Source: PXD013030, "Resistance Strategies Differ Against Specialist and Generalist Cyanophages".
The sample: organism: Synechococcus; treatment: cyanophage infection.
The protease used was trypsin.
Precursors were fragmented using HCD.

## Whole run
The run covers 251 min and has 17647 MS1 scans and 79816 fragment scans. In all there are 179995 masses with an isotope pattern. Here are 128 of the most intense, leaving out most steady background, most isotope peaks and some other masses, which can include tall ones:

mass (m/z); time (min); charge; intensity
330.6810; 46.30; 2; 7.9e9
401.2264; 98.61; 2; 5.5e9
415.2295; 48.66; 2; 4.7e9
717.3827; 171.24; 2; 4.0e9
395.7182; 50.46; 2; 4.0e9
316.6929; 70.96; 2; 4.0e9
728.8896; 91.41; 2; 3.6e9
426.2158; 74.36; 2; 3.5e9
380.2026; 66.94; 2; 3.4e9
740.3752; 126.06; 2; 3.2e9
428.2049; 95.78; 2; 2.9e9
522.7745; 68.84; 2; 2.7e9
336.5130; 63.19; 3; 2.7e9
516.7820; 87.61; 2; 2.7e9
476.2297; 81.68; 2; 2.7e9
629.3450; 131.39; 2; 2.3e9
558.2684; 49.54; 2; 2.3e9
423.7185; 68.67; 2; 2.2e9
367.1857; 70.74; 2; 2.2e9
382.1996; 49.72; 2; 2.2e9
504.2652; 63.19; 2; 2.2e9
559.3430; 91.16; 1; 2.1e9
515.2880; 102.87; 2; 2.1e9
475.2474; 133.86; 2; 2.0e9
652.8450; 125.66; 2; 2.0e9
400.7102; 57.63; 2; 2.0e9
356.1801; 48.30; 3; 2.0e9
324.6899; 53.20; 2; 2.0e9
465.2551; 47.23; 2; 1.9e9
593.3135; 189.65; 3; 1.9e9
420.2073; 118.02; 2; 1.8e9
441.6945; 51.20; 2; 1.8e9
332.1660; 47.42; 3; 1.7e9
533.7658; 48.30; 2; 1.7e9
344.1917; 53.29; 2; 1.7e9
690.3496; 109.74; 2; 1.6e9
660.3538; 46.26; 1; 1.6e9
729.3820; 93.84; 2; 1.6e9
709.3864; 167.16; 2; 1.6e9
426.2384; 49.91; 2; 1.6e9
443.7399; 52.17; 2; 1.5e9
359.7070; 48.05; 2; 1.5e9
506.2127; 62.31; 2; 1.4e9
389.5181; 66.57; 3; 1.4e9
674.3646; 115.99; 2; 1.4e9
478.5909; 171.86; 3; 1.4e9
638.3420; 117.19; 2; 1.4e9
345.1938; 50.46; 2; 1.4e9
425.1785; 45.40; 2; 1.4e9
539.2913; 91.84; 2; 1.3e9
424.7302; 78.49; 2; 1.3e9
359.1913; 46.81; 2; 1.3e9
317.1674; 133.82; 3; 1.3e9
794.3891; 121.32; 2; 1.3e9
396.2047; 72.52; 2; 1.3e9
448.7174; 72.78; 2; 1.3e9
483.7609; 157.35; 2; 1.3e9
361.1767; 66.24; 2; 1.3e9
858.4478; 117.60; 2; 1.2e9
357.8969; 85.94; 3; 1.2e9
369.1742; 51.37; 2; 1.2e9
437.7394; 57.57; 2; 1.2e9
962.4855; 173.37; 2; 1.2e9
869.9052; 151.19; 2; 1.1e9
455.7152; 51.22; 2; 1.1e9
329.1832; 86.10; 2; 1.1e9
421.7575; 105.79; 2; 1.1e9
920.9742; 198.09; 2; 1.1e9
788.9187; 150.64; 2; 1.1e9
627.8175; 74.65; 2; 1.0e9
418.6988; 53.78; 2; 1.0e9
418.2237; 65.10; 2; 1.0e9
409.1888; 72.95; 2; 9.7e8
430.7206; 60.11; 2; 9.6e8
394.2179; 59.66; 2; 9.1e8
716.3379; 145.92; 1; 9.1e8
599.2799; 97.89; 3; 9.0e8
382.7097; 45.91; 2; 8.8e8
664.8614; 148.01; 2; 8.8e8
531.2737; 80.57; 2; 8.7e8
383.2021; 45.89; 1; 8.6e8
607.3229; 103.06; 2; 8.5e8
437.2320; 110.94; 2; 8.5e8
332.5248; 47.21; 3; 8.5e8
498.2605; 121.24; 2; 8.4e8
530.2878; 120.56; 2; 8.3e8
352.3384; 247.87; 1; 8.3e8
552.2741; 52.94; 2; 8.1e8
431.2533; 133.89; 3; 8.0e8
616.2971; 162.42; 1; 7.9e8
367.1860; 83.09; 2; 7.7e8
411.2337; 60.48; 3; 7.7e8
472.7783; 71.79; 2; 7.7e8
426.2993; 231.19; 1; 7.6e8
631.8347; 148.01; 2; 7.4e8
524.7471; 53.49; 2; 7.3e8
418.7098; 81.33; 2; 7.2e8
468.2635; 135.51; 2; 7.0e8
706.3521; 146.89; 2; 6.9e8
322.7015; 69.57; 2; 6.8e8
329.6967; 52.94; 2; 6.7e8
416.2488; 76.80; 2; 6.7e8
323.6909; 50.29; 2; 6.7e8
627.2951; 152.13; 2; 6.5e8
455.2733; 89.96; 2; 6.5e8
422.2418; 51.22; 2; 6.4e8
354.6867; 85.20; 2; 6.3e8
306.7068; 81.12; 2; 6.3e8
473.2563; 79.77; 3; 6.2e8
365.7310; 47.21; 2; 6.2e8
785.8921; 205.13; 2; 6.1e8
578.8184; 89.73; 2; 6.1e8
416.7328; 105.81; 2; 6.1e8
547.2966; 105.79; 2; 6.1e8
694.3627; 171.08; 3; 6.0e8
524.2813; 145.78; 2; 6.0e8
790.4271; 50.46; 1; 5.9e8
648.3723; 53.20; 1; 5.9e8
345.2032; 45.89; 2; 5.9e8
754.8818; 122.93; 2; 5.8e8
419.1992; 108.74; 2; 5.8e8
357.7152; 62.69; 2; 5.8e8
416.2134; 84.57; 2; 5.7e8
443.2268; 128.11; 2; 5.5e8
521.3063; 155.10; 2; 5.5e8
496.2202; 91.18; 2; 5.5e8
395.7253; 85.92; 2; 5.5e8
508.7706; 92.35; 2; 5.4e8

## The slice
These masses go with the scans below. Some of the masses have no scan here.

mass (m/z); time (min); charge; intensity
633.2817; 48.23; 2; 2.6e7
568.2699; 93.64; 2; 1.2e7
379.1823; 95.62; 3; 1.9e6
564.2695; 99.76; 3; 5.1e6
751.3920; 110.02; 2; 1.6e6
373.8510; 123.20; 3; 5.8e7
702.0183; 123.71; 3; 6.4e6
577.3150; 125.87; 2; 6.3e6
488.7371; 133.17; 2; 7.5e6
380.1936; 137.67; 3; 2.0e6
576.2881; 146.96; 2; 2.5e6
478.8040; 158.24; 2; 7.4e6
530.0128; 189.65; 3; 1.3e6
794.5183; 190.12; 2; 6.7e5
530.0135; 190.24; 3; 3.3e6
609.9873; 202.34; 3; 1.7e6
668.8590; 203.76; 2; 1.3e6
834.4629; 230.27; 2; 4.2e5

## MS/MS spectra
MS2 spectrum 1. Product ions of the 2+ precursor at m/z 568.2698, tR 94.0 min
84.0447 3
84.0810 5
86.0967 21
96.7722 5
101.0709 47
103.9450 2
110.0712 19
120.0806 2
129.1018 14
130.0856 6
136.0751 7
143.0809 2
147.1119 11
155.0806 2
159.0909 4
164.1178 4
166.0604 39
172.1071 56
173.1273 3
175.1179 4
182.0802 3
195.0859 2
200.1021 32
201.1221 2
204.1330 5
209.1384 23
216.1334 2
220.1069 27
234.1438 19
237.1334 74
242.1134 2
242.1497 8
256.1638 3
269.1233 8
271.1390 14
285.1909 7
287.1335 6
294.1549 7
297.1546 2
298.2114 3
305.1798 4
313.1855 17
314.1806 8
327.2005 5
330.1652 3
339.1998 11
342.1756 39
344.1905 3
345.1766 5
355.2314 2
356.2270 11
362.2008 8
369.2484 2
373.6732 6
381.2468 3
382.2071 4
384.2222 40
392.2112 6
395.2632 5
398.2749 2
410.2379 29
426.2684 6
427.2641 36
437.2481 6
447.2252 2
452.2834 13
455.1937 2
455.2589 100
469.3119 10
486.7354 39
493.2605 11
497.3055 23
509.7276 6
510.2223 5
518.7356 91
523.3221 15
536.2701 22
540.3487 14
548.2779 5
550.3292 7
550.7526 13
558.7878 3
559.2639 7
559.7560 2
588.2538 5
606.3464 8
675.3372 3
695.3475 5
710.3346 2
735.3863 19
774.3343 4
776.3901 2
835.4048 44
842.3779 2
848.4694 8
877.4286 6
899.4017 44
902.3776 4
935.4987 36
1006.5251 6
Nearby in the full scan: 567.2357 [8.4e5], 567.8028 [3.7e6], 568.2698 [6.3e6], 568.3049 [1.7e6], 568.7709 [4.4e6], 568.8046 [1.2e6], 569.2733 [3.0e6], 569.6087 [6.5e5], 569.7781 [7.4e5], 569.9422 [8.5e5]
Fragment assignments: imm Q-NH3 84.0447, imm K-NH3 84.0810, imm Q 101.0709, imm H 110.0712, imm F 120.0806, y1-H2O 129.1018, y1-NH3 130.0856, y1 147.1119, imm W 159.0909, a2 209.1384, y2-H2O 216.1334, y2 234.1438, b2 237.1334, b3 294.1549, y3-H2O 344.1905, y3-NH3 345.1766, y3 362.2008, y8-CH4SO++ 486.7354, y8-H2O++ 509.7276, y8-NH3++ 510.2223, y8++ 518.7356, p-CH4SO++ 536.2701, y4 548.2779, p-H2O++ 559.2639, p-NH3++ 559.7560, b5 588.2538, y5 695.3475, b6-CH4SO 710.3346, b6 774.3343, y7-CH4SO 835.4048, y6 842.3779, y7 899.4017
Candidate: VHGM(+15.99)FWQSK 99%

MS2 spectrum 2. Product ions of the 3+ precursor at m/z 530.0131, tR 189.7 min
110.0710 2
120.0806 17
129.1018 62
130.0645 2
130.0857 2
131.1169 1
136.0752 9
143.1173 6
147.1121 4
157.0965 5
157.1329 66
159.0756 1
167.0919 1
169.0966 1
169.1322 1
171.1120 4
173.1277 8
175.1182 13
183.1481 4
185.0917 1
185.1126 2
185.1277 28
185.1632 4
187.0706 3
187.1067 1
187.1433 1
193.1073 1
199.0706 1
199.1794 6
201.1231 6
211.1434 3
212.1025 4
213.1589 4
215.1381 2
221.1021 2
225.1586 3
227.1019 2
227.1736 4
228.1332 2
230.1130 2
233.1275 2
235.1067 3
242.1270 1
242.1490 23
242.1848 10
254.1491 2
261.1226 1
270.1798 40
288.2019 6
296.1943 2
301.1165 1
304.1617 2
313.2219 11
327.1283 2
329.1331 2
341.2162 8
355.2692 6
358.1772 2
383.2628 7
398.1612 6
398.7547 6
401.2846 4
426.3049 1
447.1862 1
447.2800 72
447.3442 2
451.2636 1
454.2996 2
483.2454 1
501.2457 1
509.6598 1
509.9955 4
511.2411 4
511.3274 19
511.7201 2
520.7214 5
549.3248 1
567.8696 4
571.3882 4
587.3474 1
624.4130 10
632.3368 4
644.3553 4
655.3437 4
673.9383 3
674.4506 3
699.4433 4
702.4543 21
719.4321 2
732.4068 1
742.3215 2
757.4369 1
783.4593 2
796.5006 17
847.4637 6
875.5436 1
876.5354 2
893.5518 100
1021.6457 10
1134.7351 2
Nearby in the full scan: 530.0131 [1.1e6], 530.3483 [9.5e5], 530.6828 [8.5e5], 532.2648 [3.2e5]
Fragment assignments: int. GV-CO 129.1018, int. LG-CO 143.1173, int. GV 157.0965, a2 157.1329, int. LG 171.1120, y1 175.1182, b2 185.1277, int. VL-CO 185.1632, int. LI-CO 199.1794, int. VL 213.1589, int. LI 227.1736, b3 242.1490, int. IK 242.1848, int. LGV 270.1798, y2 288.2019, a4 313.2219, b4 341.2162, int. LIK 355.2692, int. LGVL 383.2628, y8++ 398.7547, y3 401.2846, a5 426.3049, y9++ 447.2800, b5 454.2996, y10++ 511.3274, y11++ 567.8696, y5 571.3882, y12++ 624.4130, y13++ 673.9383, y7 699.4433, y14++ 702.4543, y8 796.5006, y9 893.5518, y10 1021.6457, y11 1134.7351
Candidate: ALGVLIKPPGAGLLIR 99%

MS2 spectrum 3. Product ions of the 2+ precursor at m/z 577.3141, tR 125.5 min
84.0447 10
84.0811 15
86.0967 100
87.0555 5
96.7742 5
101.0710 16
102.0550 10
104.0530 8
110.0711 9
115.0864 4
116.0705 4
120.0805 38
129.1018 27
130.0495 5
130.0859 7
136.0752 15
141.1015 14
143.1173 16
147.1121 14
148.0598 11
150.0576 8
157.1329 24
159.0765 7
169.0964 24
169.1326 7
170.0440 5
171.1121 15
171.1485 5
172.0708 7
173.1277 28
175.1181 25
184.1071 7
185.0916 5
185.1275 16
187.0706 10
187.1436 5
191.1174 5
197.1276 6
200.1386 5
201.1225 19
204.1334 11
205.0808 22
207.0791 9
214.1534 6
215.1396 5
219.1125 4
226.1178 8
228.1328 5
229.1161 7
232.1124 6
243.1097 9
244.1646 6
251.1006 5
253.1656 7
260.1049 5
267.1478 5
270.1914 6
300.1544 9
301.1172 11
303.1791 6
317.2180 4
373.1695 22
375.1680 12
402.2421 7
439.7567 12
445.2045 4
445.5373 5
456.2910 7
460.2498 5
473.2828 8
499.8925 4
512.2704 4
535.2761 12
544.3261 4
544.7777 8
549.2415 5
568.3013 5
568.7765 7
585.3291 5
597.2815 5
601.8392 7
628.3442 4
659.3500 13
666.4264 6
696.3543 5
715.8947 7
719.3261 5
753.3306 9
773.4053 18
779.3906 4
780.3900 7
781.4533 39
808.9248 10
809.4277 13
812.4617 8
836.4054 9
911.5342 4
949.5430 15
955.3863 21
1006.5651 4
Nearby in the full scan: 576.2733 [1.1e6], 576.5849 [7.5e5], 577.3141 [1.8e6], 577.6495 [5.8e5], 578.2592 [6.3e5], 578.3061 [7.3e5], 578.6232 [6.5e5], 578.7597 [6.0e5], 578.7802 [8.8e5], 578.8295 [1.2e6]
Fragment assignments: imm E-H2O 84.0447, imm L/I 86.0967, imm E 102.0550, y1-H2O 130.0495, y1 148.0598, y2-H2O 187.0706, y2 205.0808, int. PAG 226.1178, b2-NH3 253.1656, b2 270.1914, y4 373.1695, b8++ 439.7567, int. PSVLD 512.2704, p-H2O++ 568.3013, b6 666.4264, b7 781.4533, b9 949.5430, b10 1006.5651
Candidate: LRPSVLDPAGE 99%

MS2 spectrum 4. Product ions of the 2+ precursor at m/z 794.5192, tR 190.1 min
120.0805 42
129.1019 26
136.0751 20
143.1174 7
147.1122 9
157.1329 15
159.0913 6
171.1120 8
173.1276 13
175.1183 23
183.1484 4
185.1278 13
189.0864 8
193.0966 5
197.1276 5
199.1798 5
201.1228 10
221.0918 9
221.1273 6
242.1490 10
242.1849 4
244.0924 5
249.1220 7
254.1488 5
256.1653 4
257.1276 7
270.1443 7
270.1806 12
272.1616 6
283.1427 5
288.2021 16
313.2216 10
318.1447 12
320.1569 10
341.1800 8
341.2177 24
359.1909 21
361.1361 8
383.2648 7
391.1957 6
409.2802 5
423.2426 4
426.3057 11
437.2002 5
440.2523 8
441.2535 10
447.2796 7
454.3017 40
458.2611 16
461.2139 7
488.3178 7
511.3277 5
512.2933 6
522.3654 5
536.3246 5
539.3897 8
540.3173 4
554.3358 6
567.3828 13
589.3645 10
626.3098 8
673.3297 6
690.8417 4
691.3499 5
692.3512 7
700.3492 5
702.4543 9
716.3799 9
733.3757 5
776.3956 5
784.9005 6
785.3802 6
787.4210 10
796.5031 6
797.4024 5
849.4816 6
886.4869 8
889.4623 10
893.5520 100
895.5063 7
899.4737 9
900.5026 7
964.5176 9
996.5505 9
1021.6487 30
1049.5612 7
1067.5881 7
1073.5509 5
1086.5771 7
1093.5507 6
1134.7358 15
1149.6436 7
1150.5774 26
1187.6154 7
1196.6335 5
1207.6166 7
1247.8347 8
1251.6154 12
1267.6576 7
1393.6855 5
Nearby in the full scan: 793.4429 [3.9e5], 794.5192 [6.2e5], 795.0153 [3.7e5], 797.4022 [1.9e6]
The same neutral mass as scan 2, at another charge and at about the same time. Shared peaks include scan 2's y2, y8, y9, y9++, y10, y10++, y11 and y14++.
Fragment assignments: a2 157.1329, y1 175.1183, b2 185.1278, b3 242.1490, int. LGV 270.1806, y2 288.2021, a4 313.2216, b4 341.2177, int. LGVL 383.2648, a5 426.3057, y9++ 447.2796, b5 454.3017, y10++ 511.3277, a6 539.3897, b6 567.3828, y14++ 702.4543, y8 796.5031, y9 893.5520, y10 1021.6487, y11 1134.7358
Candidate: ALGVLIKPPGAGLLIR 99%

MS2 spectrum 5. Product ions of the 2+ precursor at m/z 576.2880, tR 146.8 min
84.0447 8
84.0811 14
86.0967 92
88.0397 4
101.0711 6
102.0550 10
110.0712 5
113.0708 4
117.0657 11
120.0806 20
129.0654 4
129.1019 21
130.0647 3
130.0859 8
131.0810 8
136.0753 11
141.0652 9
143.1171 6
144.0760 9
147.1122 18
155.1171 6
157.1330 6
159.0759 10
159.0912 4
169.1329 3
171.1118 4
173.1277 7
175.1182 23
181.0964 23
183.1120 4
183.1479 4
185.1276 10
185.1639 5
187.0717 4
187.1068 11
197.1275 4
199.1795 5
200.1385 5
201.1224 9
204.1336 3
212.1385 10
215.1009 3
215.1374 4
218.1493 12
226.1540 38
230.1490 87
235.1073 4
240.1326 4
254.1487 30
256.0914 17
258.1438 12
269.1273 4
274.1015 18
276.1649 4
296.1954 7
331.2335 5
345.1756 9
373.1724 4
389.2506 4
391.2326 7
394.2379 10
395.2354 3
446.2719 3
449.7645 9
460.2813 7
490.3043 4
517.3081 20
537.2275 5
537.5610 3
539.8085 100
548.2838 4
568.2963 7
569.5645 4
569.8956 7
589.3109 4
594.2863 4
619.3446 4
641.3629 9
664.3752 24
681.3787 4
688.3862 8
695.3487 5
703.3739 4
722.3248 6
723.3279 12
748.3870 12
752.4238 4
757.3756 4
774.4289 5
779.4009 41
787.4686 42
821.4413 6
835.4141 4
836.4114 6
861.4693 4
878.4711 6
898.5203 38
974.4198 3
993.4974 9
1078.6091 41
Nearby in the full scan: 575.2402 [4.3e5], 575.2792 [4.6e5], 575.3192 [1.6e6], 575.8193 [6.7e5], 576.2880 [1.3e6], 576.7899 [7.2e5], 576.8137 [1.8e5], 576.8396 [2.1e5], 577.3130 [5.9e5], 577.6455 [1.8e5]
Fragment assignments: imm L/I 86.0967, imm D 88.0397, imm F 120.0806, a2 131.0810, b2-H2O 141.0652, b2 159.0759, y1 175.1182, b3-H2O 256.0914, b3 274.1015, y2 276.1649, a4 345.1756, b4 373.1724, y3 389.2506, y4 460.2813, y5 517.3081, y6 664.3752, y7 779.4009, y8 878.4711, y9 993.4974
Candidate: GTDVDFGALTR 99%

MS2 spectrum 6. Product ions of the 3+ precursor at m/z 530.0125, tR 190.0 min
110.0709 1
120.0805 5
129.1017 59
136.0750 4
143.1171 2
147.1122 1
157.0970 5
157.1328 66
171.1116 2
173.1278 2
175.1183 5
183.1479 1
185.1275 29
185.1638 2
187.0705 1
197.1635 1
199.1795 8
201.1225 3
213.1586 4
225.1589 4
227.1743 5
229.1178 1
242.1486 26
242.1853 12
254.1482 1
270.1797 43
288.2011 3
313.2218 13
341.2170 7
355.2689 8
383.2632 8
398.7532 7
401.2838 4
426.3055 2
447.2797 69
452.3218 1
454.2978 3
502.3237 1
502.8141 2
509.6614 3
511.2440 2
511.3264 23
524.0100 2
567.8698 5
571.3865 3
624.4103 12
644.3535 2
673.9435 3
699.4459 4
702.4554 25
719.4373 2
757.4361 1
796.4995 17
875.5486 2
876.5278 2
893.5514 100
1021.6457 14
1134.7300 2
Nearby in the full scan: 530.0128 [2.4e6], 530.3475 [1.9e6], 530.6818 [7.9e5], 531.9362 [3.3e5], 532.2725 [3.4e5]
The same precursor as scan 2 and at about the same time. The peaks in common include scan 2's y9++, y10, y10++, y11, y11++, y12++, y13++ and y14++.
Fragment assignments: int. GV-CO 129.1017, int. LG-CO 143.1171, int. GV 157.0970, a2 157.1328, int. LG 171.1116, y1 175.1183, b2 185.1275, int. VL-CO 185.1638, int. LI-CO 199.1795, int. VL 213.1586, int. LI 227.1743, b3 242.1486, int. IK 242.1853, int. LGV 270.1797, y2 288.2011, a4 313.2218, b4 341.2170, int. LIK 355.2689, int. LGVL 383.2632, y8++ 398.7532, y3 401.2838, a5 426.3055, y9++ 447.2797, int. LIKP 452.3218, b5 454.2978, y10-NH3++ 502.8141, y10++ 511.3264, p-H2O+++ 524.0100, y11++ 567.8698, y5 571.3865, y12++ 624.4103, y13++ 673.9435, y7 699.4459, y14++ 702.4554, y8 796.4995, y9-NH3 876.5278, y9 893.5514, y10 1021.6457, y11 1134.7300
Candidate: ALGVLIKPPGAGLLIR 99%

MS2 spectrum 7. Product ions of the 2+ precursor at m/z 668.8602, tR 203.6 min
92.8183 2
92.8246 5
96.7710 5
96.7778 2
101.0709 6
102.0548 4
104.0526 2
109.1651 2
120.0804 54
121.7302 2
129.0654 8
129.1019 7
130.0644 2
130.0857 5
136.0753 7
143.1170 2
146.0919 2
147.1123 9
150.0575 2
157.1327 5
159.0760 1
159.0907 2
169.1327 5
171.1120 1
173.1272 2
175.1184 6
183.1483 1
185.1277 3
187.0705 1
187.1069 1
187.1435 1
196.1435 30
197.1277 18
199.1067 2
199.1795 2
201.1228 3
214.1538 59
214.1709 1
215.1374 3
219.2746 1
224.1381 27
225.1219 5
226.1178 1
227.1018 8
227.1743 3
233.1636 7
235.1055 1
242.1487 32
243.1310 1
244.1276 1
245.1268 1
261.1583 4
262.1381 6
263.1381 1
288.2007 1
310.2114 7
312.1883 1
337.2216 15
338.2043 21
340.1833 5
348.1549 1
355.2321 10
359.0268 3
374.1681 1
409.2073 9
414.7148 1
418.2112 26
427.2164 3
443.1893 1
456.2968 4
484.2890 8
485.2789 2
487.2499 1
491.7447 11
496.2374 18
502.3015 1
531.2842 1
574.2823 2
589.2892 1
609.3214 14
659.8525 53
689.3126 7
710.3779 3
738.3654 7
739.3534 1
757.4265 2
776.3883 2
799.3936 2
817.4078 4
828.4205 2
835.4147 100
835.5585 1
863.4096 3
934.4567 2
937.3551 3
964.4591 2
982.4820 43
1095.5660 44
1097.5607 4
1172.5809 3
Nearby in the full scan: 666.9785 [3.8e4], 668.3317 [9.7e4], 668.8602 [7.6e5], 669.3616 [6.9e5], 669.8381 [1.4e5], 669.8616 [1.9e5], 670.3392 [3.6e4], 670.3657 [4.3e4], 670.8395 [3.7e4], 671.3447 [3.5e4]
Fragment assignments: a1 101.0709, imm E 102.0548, imm F 120.0804, y1-H2O 129.1019, y1-NH3 130.0857, y1 147.1123, int. IS-CO 173.1272, int. PE-CO 199.1067, int. II-CO 199.1795, int. IS 201.1228, a2 214.1538, int. EI-CO 215.1374, b2-H2O 224.1381, b2-NH3 225.1219, int. PE 227.1018, int. II 227.1743, int. IF-CO 233.1636, int. SF 235.1055, b2 242.1487, int. EI 243.1310, y2-H2O 244.1276, int. FP 245.1268, int. IF 261.1583, y2 262.1381, b3-H2O 337.2216, b3-NH3 338.2043, int. PEI 340.1833, b3 355.2321, int. FPE 374.1681, y3 409.2073, y7++ 418.2112, int. PEIS 427.2164, b4-H2O 484.2890, int. IFPE 487.2499, y8++ 491.7447, y4 496.2374, b4 502.3015, int. PEISF 574.2823, y5 609.3214, p-H2O++ 659.8525, int. PEISFD 689.3126, b6-H2O 710.3779, y6 738.3654, y7-H2O 817.4078, y7 835.4147, y8 982.4820, y9 1095.5660
Candidate: QIIFPEISFDK 99%

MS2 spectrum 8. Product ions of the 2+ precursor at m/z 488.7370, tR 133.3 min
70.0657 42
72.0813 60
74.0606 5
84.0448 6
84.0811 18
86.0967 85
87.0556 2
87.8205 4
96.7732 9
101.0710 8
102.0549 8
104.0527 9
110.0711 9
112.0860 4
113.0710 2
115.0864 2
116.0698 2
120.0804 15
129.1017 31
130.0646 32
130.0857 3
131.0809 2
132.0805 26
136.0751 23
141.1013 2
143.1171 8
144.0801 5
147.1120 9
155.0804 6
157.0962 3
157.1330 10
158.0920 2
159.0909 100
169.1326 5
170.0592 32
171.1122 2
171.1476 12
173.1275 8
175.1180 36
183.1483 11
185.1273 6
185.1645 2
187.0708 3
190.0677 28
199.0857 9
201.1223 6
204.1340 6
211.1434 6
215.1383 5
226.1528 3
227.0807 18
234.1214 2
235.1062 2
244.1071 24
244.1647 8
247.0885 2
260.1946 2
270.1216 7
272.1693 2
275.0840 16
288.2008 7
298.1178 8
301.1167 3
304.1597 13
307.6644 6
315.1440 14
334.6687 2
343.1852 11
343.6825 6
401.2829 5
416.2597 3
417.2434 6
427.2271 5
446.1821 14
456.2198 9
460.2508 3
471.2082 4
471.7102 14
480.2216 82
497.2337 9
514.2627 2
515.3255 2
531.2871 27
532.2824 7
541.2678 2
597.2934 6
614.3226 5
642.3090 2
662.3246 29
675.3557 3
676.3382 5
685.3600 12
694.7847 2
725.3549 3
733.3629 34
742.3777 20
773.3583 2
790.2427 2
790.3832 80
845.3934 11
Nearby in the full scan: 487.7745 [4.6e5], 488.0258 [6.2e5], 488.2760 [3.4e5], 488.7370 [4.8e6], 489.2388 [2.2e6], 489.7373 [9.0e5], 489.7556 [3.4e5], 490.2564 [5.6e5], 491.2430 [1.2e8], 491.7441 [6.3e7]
Fragment assignments: imm E-H2O 84.0448, imm L/I 86.0967, imm N 87.0556, imm E 102.0549, imm M 104.0527, imm R-NH3 112.0860, y1-NH3 158.0920, imm W 159.0909, y1 175.1180, b2 244.1071, y2 304.1597, b3 315.1440, y3 417.2434, b4 446.1821, p-NH3++ 480.2216, y4-NH3 514.2627, y4 531.2871, y5 662.3246, y6 733.3629, y7-NH3 773.3583, y7 790.3832
Candidate: WGAMNLER 99%

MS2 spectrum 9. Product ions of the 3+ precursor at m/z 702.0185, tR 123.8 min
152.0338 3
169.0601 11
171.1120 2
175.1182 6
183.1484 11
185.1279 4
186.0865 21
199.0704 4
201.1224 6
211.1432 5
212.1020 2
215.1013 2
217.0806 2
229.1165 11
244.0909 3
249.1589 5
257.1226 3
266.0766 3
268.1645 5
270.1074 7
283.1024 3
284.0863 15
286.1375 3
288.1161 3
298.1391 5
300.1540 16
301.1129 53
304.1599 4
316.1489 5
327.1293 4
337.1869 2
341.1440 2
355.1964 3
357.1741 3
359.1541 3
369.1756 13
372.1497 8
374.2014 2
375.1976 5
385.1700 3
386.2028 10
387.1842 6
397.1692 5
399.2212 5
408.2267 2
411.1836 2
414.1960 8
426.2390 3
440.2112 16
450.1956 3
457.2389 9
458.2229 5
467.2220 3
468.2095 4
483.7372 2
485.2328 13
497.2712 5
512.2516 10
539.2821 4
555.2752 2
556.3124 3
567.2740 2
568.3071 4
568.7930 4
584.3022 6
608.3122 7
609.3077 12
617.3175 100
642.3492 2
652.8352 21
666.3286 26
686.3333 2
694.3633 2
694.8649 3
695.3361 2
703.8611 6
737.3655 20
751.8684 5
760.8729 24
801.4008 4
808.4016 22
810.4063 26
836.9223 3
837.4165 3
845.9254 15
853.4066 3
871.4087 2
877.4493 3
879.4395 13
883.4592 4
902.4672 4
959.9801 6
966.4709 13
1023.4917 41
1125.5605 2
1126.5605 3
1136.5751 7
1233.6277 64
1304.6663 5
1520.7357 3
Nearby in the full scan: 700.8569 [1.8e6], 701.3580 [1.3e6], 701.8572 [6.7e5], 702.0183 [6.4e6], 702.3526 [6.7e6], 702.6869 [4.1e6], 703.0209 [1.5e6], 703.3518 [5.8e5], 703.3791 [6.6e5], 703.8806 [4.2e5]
Fragment assignments: b2-NH3 169.0601, int. AV 171.1120, y1 175.1182, int. PI-CO 183.1484, int. LA 185.1279, b2 186.0865, int. DT-H2O 199.0704, int. DL-CO 201.1224, int. PI 211.1432, int. VD 215.1013, int. DT 217.0806, int. DL 229.1165, int. QD 244.0909, int. PIG 268.1645, int. DTA-H2O 270.1074, b3-H2O 283.1024, b3-NH3 284.0863, int. AVD 286.1375, int. DTA 288.1161, int. VDT-H2O 298.1391, int. DLA 300.1540, b3 301.1129, y2 304.1599, int. VDT 316.1489, int. PIGS 355.1964, int. QDL 357.1741, y3 375.1976, int. DTAP 385.1700, a4 386.2028, int. AVDT 387.1842, b4-NH3 397.1692, int. DLAV 399.2212, b4 414.1960, a5 457.2389, b5-H2O 467.2220, b5-NH3 468.2095, y10++ 483.7372, b5 485.2328, int. PIGSAA 497.2712, y4 512.2516, b6-NH3 567.2740, y12++ 568.7930, b6 584.3022, y13-H2O++ 608.3122, y5 609.3077, y13++ 617.3175, y14++ 652.8352, y6 666.3286, y7 737.3655, y16-H2O++ 751.8684, y16++ 760.8729, y17-H2O++ 801.4008, y8 808.4016, y17++ 810.4063, y18-H2O++ 836.9223, y18-NH3++ 837.4165, y18++ 845.9254, b9-H2O 853.4066, b9 871.4087, y9 879.4395, y19++ 902.4672, y20++ 959.9801, y10 966.4709, y11 1023.4917, y12 1136.5751, y13 1233.6277, y14 1304.6663, y16 1520.7357
Candidate: GQDLAVDTAPIGSAAAGPHAER 99%

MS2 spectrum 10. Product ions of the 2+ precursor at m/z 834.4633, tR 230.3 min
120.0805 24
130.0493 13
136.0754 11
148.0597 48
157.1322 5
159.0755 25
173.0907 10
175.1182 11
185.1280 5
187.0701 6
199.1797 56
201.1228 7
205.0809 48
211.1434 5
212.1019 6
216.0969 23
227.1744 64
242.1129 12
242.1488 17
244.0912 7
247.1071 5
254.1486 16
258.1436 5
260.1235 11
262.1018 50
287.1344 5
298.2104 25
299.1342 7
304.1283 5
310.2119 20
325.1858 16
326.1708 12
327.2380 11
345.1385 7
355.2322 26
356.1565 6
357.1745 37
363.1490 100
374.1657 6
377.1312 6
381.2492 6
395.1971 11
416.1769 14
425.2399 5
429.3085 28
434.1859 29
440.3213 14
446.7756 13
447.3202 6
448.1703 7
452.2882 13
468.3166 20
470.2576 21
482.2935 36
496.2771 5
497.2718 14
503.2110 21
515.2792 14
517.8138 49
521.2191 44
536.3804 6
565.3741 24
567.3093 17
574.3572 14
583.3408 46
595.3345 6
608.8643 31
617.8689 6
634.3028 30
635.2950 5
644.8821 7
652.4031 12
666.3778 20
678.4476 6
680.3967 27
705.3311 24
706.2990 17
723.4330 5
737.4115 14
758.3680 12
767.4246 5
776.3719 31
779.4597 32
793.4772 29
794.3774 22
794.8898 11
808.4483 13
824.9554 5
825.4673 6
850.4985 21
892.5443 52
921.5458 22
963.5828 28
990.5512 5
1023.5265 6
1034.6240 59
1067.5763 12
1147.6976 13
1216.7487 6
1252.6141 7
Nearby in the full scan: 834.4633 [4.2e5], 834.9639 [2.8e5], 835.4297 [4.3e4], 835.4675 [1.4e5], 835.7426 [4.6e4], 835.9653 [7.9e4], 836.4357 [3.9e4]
Fragment assignments: y1-H2O 130.0493, y1 148.0597, int. LA-CO 157.1322, int. SA 159.0755, int. AT 173.0907, int. LA 185.1280, y2-H2O 187.0701, a2 199.1797, int. LS 201.1228, y2 205.0809, int. PL 211.1434, int. TGG 216.0969, b2 227.1744, int. SAT-H2O 242.1129, int. LAG 242.1488, y3-H2O 244.0912, int. SAT 260.1235, y3 262.1018, int. ATGG 287.1344, b3 298.2104, int. PLV 310.2119, int. LDP 326.1708, a4 327.2380, y4-H2O 345.1385, b4 355.2322, int. AGLD 357.1745, y4 363.1490, int. PLVA 381.2492, y5-H2O 416.1769, int. DPLV 425.2399, y5 434.1859, a5 440.3213, b5 468.3166, y6-H2O 503.2110, y6 521.2191, b6 583.3408, y7 634.3028, a7 652.4031, b7 680.3967, y8 705.3311, y9-H2O 758.3680, y9 776.3719, b8 793.4772, b9 892.5443, b10 963.5828, b11 1034.6240, y12-H2O 1067.5763, b12 1147.6976
Candidate: LLAGLDPLVAALSATGGE 99%

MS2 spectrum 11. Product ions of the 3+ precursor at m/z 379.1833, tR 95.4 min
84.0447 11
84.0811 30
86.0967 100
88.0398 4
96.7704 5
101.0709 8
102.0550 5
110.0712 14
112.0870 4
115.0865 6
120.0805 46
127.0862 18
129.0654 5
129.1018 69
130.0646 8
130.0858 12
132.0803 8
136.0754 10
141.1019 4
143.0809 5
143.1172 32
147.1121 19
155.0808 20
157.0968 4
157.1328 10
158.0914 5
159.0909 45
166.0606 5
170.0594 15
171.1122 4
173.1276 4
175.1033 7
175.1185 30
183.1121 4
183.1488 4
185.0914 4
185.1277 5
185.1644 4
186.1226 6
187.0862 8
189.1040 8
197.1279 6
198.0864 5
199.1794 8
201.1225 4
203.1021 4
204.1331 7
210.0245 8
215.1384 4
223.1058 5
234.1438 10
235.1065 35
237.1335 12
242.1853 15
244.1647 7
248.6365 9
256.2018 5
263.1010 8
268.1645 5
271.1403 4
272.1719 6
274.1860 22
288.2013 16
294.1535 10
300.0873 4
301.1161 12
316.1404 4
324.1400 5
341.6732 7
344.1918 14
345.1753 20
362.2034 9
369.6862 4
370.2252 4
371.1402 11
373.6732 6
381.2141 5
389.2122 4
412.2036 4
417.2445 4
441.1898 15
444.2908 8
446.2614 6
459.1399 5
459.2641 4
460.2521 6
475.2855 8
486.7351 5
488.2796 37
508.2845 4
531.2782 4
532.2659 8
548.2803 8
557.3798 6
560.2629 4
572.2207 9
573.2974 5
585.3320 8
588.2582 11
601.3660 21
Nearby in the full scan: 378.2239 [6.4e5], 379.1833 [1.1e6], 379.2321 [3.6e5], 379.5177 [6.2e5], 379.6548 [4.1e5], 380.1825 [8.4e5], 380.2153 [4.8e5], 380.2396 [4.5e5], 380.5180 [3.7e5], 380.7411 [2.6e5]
The same neutral mass as scan 1, at another charge. Shared peaks include scan 1's b2, b3, b5, y1, y2, y3 and y4.
Fragment assignments: imm Q-NH3 84.0447, imm K-NH3 84.0811, imm Q 101.0709, imm H 110.0712, imm F 120.0805, y1-H2O 129.1018, y1-NH3 130.0858, y1 147.1121, imm W 159.0909, y2 234.1438, b2 237.1335, b3 294.1535, y3-H2O 344.1918, y3-NH3 345.1753, y3 362.2034, b4 441.1898, y4 548.2803, a5 560.2629, b5 588.2582
Candidate: VHGM(+15.99)FWQSK 99%

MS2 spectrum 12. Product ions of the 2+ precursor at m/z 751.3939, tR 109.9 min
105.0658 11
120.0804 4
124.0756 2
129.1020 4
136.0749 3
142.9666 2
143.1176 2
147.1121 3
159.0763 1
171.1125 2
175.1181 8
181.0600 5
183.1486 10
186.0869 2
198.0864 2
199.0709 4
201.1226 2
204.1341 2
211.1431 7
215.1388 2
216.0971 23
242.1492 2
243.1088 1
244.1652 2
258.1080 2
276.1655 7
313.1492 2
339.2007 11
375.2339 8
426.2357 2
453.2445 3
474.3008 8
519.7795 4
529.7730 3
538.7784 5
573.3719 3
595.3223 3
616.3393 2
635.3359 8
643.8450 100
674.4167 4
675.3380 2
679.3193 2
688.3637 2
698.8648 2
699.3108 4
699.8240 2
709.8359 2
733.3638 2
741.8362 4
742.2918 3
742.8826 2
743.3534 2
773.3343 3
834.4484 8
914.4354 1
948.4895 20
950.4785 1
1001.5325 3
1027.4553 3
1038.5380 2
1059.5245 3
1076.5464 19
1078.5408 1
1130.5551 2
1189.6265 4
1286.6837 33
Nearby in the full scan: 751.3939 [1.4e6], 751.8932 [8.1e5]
Fragment assignments: y1 175.1181, int. PL-CO 183.1486, b2-H2O 198.0864, b2-NH3 199.0709, int. TV 201.1226, int. PL 211.1431, b2 216.0971, int. LQ 242.1492, int. QN 243.1088, y2 276.1655, b3 313.1492, int. QPL 339.2007, y3 375.2339, b4 426.2357, int. PLQN 453.2445, y4 474.3008, y9-H2O++ 529.7730, y9++ 538.7784, y5 573.3719, y10++ 595.3223, y11-NH3++ 635.3359, y11++ 643.8450, y6 674.4167, y12-H2O++ 698.8648, p-NH3++ 742.8826, y7 834.4484, y8 948.4895, y9-NH3 1059.5245, y9 1076.5464, y10 1189.6265, y11 1286.6837
Candidate: SQPLQNC(+57.02)TVVVTR 99%

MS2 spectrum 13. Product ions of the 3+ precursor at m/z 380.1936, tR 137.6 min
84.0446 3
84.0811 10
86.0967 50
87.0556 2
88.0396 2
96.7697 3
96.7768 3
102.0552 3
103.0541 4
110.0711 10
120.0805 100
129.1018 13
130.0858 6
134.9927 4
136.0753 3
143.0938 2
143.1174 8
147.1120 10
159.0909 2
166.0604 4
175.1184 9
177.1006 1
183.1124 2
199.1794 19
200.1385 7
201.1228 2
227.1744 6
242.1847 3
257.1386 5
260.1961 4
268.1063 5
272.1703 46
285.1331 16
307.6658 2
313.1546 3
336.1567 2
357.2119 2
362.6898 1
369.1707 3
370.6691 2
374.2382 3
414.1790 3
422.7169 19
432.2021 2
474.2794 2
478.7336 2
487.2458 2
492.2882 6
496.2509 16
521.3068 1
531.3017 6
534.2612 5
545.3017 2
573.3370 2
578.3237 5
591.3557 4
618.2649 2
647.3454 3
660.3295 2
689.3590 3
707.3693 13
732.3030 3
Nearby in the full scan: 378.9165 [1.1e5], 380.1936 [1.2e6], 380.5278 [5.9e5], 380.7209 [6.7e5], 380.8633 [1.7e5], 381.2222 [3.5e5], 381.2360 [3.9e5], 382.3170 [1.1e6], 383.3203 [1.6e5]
Fragment assignments: imm E-H2O 84.0446, imm K-NH3 84.0811, imm L/I 86.0967, imm N 87.0556, imm E 102.0552, imm H 110.0711, imm F 120.0805, y1-H2O 129.1018, y1-NH3 130.0858, y1 147.1120, y2-H2O 242.1847, int. FH-CO 257.1386, y2 260.1961, int. FH 285.1331, y3-NH3 357.2119, y3 374.2382, y7++ 422.7169, b3 432.2021, y8-H2O++ 487.2458, y8++ 496.2509, y4 521.3068, y5 578.3237, b5 618.2649, y6-H2O 689.3590, y6 707.3693
Candidate: FFHEGFNLK 99%

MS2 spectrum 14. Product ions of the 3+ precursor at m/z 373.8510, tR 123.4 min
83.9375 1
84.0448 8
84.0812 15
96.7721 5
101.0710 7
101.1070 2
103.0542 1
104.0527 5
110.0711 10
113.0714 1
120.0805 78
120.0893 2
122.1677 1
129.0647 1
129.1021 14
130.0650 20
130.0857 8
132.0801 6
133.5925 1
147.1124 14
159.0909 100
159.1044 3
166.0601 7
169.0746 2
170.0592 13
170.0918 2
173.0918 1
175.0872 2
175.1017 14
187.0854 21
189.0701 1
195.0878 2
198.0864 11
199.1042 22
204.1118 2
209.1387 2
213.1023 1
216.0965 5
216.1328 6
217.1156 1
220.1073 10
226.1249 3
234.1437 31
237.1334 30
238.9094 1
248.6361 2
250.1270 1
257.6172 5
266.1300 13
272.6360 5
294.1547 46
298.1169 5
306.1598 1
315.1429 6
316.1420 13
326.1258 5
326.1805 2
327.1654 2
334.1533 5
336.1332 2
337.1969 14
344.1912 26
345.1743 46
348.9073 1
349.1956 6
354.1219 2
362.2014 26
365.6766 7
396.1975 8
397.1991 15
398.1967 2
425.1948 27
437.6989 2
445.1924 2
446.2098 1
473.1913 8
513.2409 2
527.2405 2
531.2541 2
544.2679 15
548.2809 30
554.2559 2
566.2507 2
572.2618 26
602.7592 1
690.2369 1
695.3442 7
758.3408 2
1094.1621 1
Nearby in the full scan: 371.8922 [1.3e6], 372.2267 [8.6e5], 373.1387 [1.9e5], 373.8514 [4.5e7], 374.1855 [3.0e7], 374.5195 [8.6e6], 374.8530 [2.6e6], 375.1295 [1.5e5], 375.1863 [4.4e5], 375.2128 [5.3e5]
Against scan 1, this peptide measures about 15.99 Da lighter. The peaks in common include that scan's b2, b3, y1, y2, y3, y4 and y5. Moved by the same mass: that scan's b5 to 572.2618, b6 to 758.3408.
Fragment assignments: imm Q-NH3 84.0448, imm K-NH3 84.0812, imm Q 101.0710, imm K 101.1070, imm M 104.0527, imm H 110.0711, imm F 120.0805, y1-H2O 129.1021, y1-NH3 130.0857, y1 147.1124, imm W 159.0909, y3-NH3++ 173.0918, int. GM 189.0701, int. HG 195.0878, int. QS-H2O 198.0864, a2 209.1387, b4++ 213.1023, int. QS 216.0965, y2-H2O 216.1328, y2-NH3 217.1156, y2 234.1437, b2 237.1334, y4-NH3++ 266.1300, b3 294.1547, int. FW-CO 306.1598, int. WQ 315.1429, int. HGM 326.1258, int. FW 334.1533, int. GMF 336.1332, y3-H2O 344.1912, y3-NH3 345.1743, y3 362.2014, a4 397.1991, b4 425.1948, int. HGMF 473.1913, y4-NH3 531.2541, a5 544.2679, y4 548.2809, b5-H2O 554.2559, b5 572.2618, y5 695.3442, b6 758.3408
Candidate: VHGMFWQSK 99%

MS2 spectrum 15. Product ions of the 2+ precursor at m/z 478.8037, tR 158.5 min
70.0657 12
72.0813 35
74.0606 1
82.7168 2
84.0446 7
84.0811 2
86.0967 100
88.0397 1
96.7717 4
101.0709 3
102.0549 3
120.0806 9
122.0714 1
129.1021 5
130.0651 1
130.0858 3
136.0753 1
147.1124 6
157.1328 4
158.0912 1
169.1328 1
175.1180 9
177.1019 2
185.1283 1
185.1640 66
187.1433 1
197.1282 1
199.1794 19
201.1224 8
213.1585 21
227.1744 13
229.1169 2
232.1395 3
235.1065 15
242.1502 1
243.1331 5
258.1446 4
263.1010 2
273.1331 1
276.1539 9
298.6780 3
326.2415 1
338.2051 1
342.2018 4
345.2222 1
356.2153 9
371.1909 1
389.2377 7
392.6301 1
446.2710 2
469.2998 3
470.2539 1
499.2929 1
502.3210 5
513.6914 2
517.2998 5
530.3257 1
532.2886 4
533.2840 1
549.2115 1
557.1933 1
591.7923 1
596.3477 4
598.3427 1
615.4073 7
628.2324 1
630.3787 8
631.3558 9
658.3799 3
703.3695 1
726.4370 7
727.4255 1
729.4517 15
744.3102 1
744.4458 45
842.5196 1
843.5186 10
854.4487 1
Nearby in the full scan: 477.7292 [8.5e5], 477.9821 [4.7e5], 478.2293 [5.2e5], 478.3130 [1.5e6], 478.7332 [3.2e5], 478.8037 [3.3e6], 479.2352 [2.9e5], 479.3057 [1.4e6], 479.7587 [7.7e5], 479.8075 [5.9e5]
Fragment assignments: imm V 72.0813, imm E-H2O 84.0446, imm K-NH3 84.0811, imm L/I 86.0967, imm E 102.0549, y1-H2O 129.1021, y1-NH3 130.0858, y1 147.1124, a2 185.1640, int. LL-CO 199.1794, int. VE-CO 201.1224, b2 213.1585, int. LL 227.1744, int. VE 229.1169, int. EL 243.1331, y2-H2O 258.1446, y2 276.1539, int. ELL-H2O 338.2051, b3 342.2018, int. ELL 356.2153, y3 389.2377, int. ELLI 469.2998, y4 502.3210, y5 615.4073, y6-H2O 726.4370, y6-NH3 727.4255, y6 744.4458, y7 843.5186
Candidate: LVELLIEK 99%

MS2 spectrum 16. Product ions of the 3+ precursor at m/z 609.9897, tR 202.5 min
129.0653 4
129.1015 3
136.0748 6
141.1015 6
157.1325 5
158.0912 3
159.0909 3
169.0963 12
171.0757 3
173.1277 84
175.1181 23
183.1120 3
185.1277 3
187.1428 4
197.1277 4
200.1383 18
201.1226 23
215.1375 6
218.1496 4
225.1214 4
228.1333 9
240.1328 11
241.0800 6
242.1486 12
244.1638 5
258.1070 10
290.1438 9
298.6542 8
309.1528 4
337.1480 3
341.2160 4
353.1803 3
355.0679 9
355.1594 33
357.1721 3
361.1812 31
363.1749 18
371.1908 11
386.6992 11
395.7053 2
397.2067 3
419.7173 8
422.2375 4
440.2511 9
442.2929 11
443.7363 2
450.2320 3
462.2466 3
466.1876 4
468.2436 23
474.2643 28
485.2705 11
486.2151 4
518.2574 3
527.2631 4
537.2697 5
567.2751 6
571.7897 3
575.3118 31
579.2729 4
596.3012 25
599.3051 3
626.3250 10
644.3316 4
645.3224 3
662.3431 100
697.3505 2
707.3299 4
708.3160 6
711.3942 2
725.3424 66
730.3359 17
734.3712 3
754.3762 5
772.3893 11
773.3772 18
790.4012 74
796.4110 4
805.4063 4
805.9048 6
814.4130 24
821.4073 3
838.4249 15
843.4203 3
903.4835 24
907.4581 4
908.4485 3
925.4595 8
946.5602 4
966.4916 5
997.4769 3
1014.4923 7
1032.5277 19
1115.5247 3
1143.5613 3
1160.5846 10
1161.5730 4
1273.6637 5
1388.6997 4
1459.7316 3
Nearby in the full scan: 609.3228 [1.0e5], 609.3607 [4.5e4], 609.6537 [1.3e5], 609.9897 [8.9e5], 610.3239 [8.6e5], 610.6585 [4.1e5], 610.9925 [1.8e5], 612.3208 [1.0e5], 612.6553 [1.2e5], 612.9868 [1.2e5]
Fragment assignments: int. PA-CO 141.1015, int. LA-CO 157.1325, y1-NH3 158.0912, int. PA 169.0963, a2 173.1277, y1 175.1181, b2-H2O 183.1120, int. LA 185.1277, int. TL-CO 187.1428, int. TL-H2O 197.1277, b2 201.1226, int. TL 215.1375, int. PAA 240.1328, int. LQ 242.1486, int. QE 258.1070, y2 290.1438, int. LQE-H2O 353.1803, int. PAAD 355.1594, int. DLQ 357.1721, y3 361.1812, int. LQE 371.1908, y7-H2O++ 386.6992, y7++ 395.7053, b5-H2O 422.2375, b5 440.2511, y8-NH3++ 443.7363, int. PAADL 468.2436, y4 474.2643, int. DLQE 486.2151, b6-H2O 537.2697, y10-H2O++ 571.7897, y5 575.3118, int. PAADLQ 596.3012, y6-H2O 644.3316, y6-NH3 645.3224, y6 662.3431, y7-H2O 772.3893, y7-NH3 773.3772, y7 790.4012, b8 796.4110, y15-H2O++ 805.4063, y15-NH3++ 805.9048, y15++ 814.4130, y8 903.4835, b9 925.4595, y9 1032.5277, y10-NH3 1143.5613, y10 1160.5846, y11 1273.6637, y12 1388.6997, y13 1459.7316
Candidate: SLPAADLQELQSTLADR 90%

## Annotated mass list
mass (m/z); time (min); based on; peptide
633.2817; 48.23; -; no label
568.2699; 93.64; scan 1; VHGM(+15.99)FWQSK
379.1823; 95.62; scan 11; VHGM(+15.99)FWQSK
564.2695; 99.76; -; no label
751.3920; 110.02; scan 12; SQPLQNC(+57.02)TVVVTR
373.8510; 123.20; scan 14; VHGMFWQSK
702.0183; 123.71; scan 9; GQDLAVDTAPIGSAAAGPHAER
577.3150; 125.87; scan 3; LRPSVLDPAGE
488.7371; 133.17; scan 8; WGAMNLER
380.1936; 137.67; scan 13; FFHEGFNLK
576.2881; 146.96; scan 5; GTDVDFGALTR
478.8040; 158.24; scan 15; LVELLIEK
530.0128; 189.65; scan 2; ALGVLIKPPGAGLLIR
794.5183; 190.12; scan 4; ALGVLIKPPGAGLLIR
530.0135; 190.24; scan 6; ALGVLIKPPGAGLLIR
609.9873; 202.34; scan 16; SLPAADLQELQSTLADR
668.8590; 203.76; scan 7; QIIFPEISFDK
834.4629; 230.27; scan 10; LLAGLDPLVAALSATGGE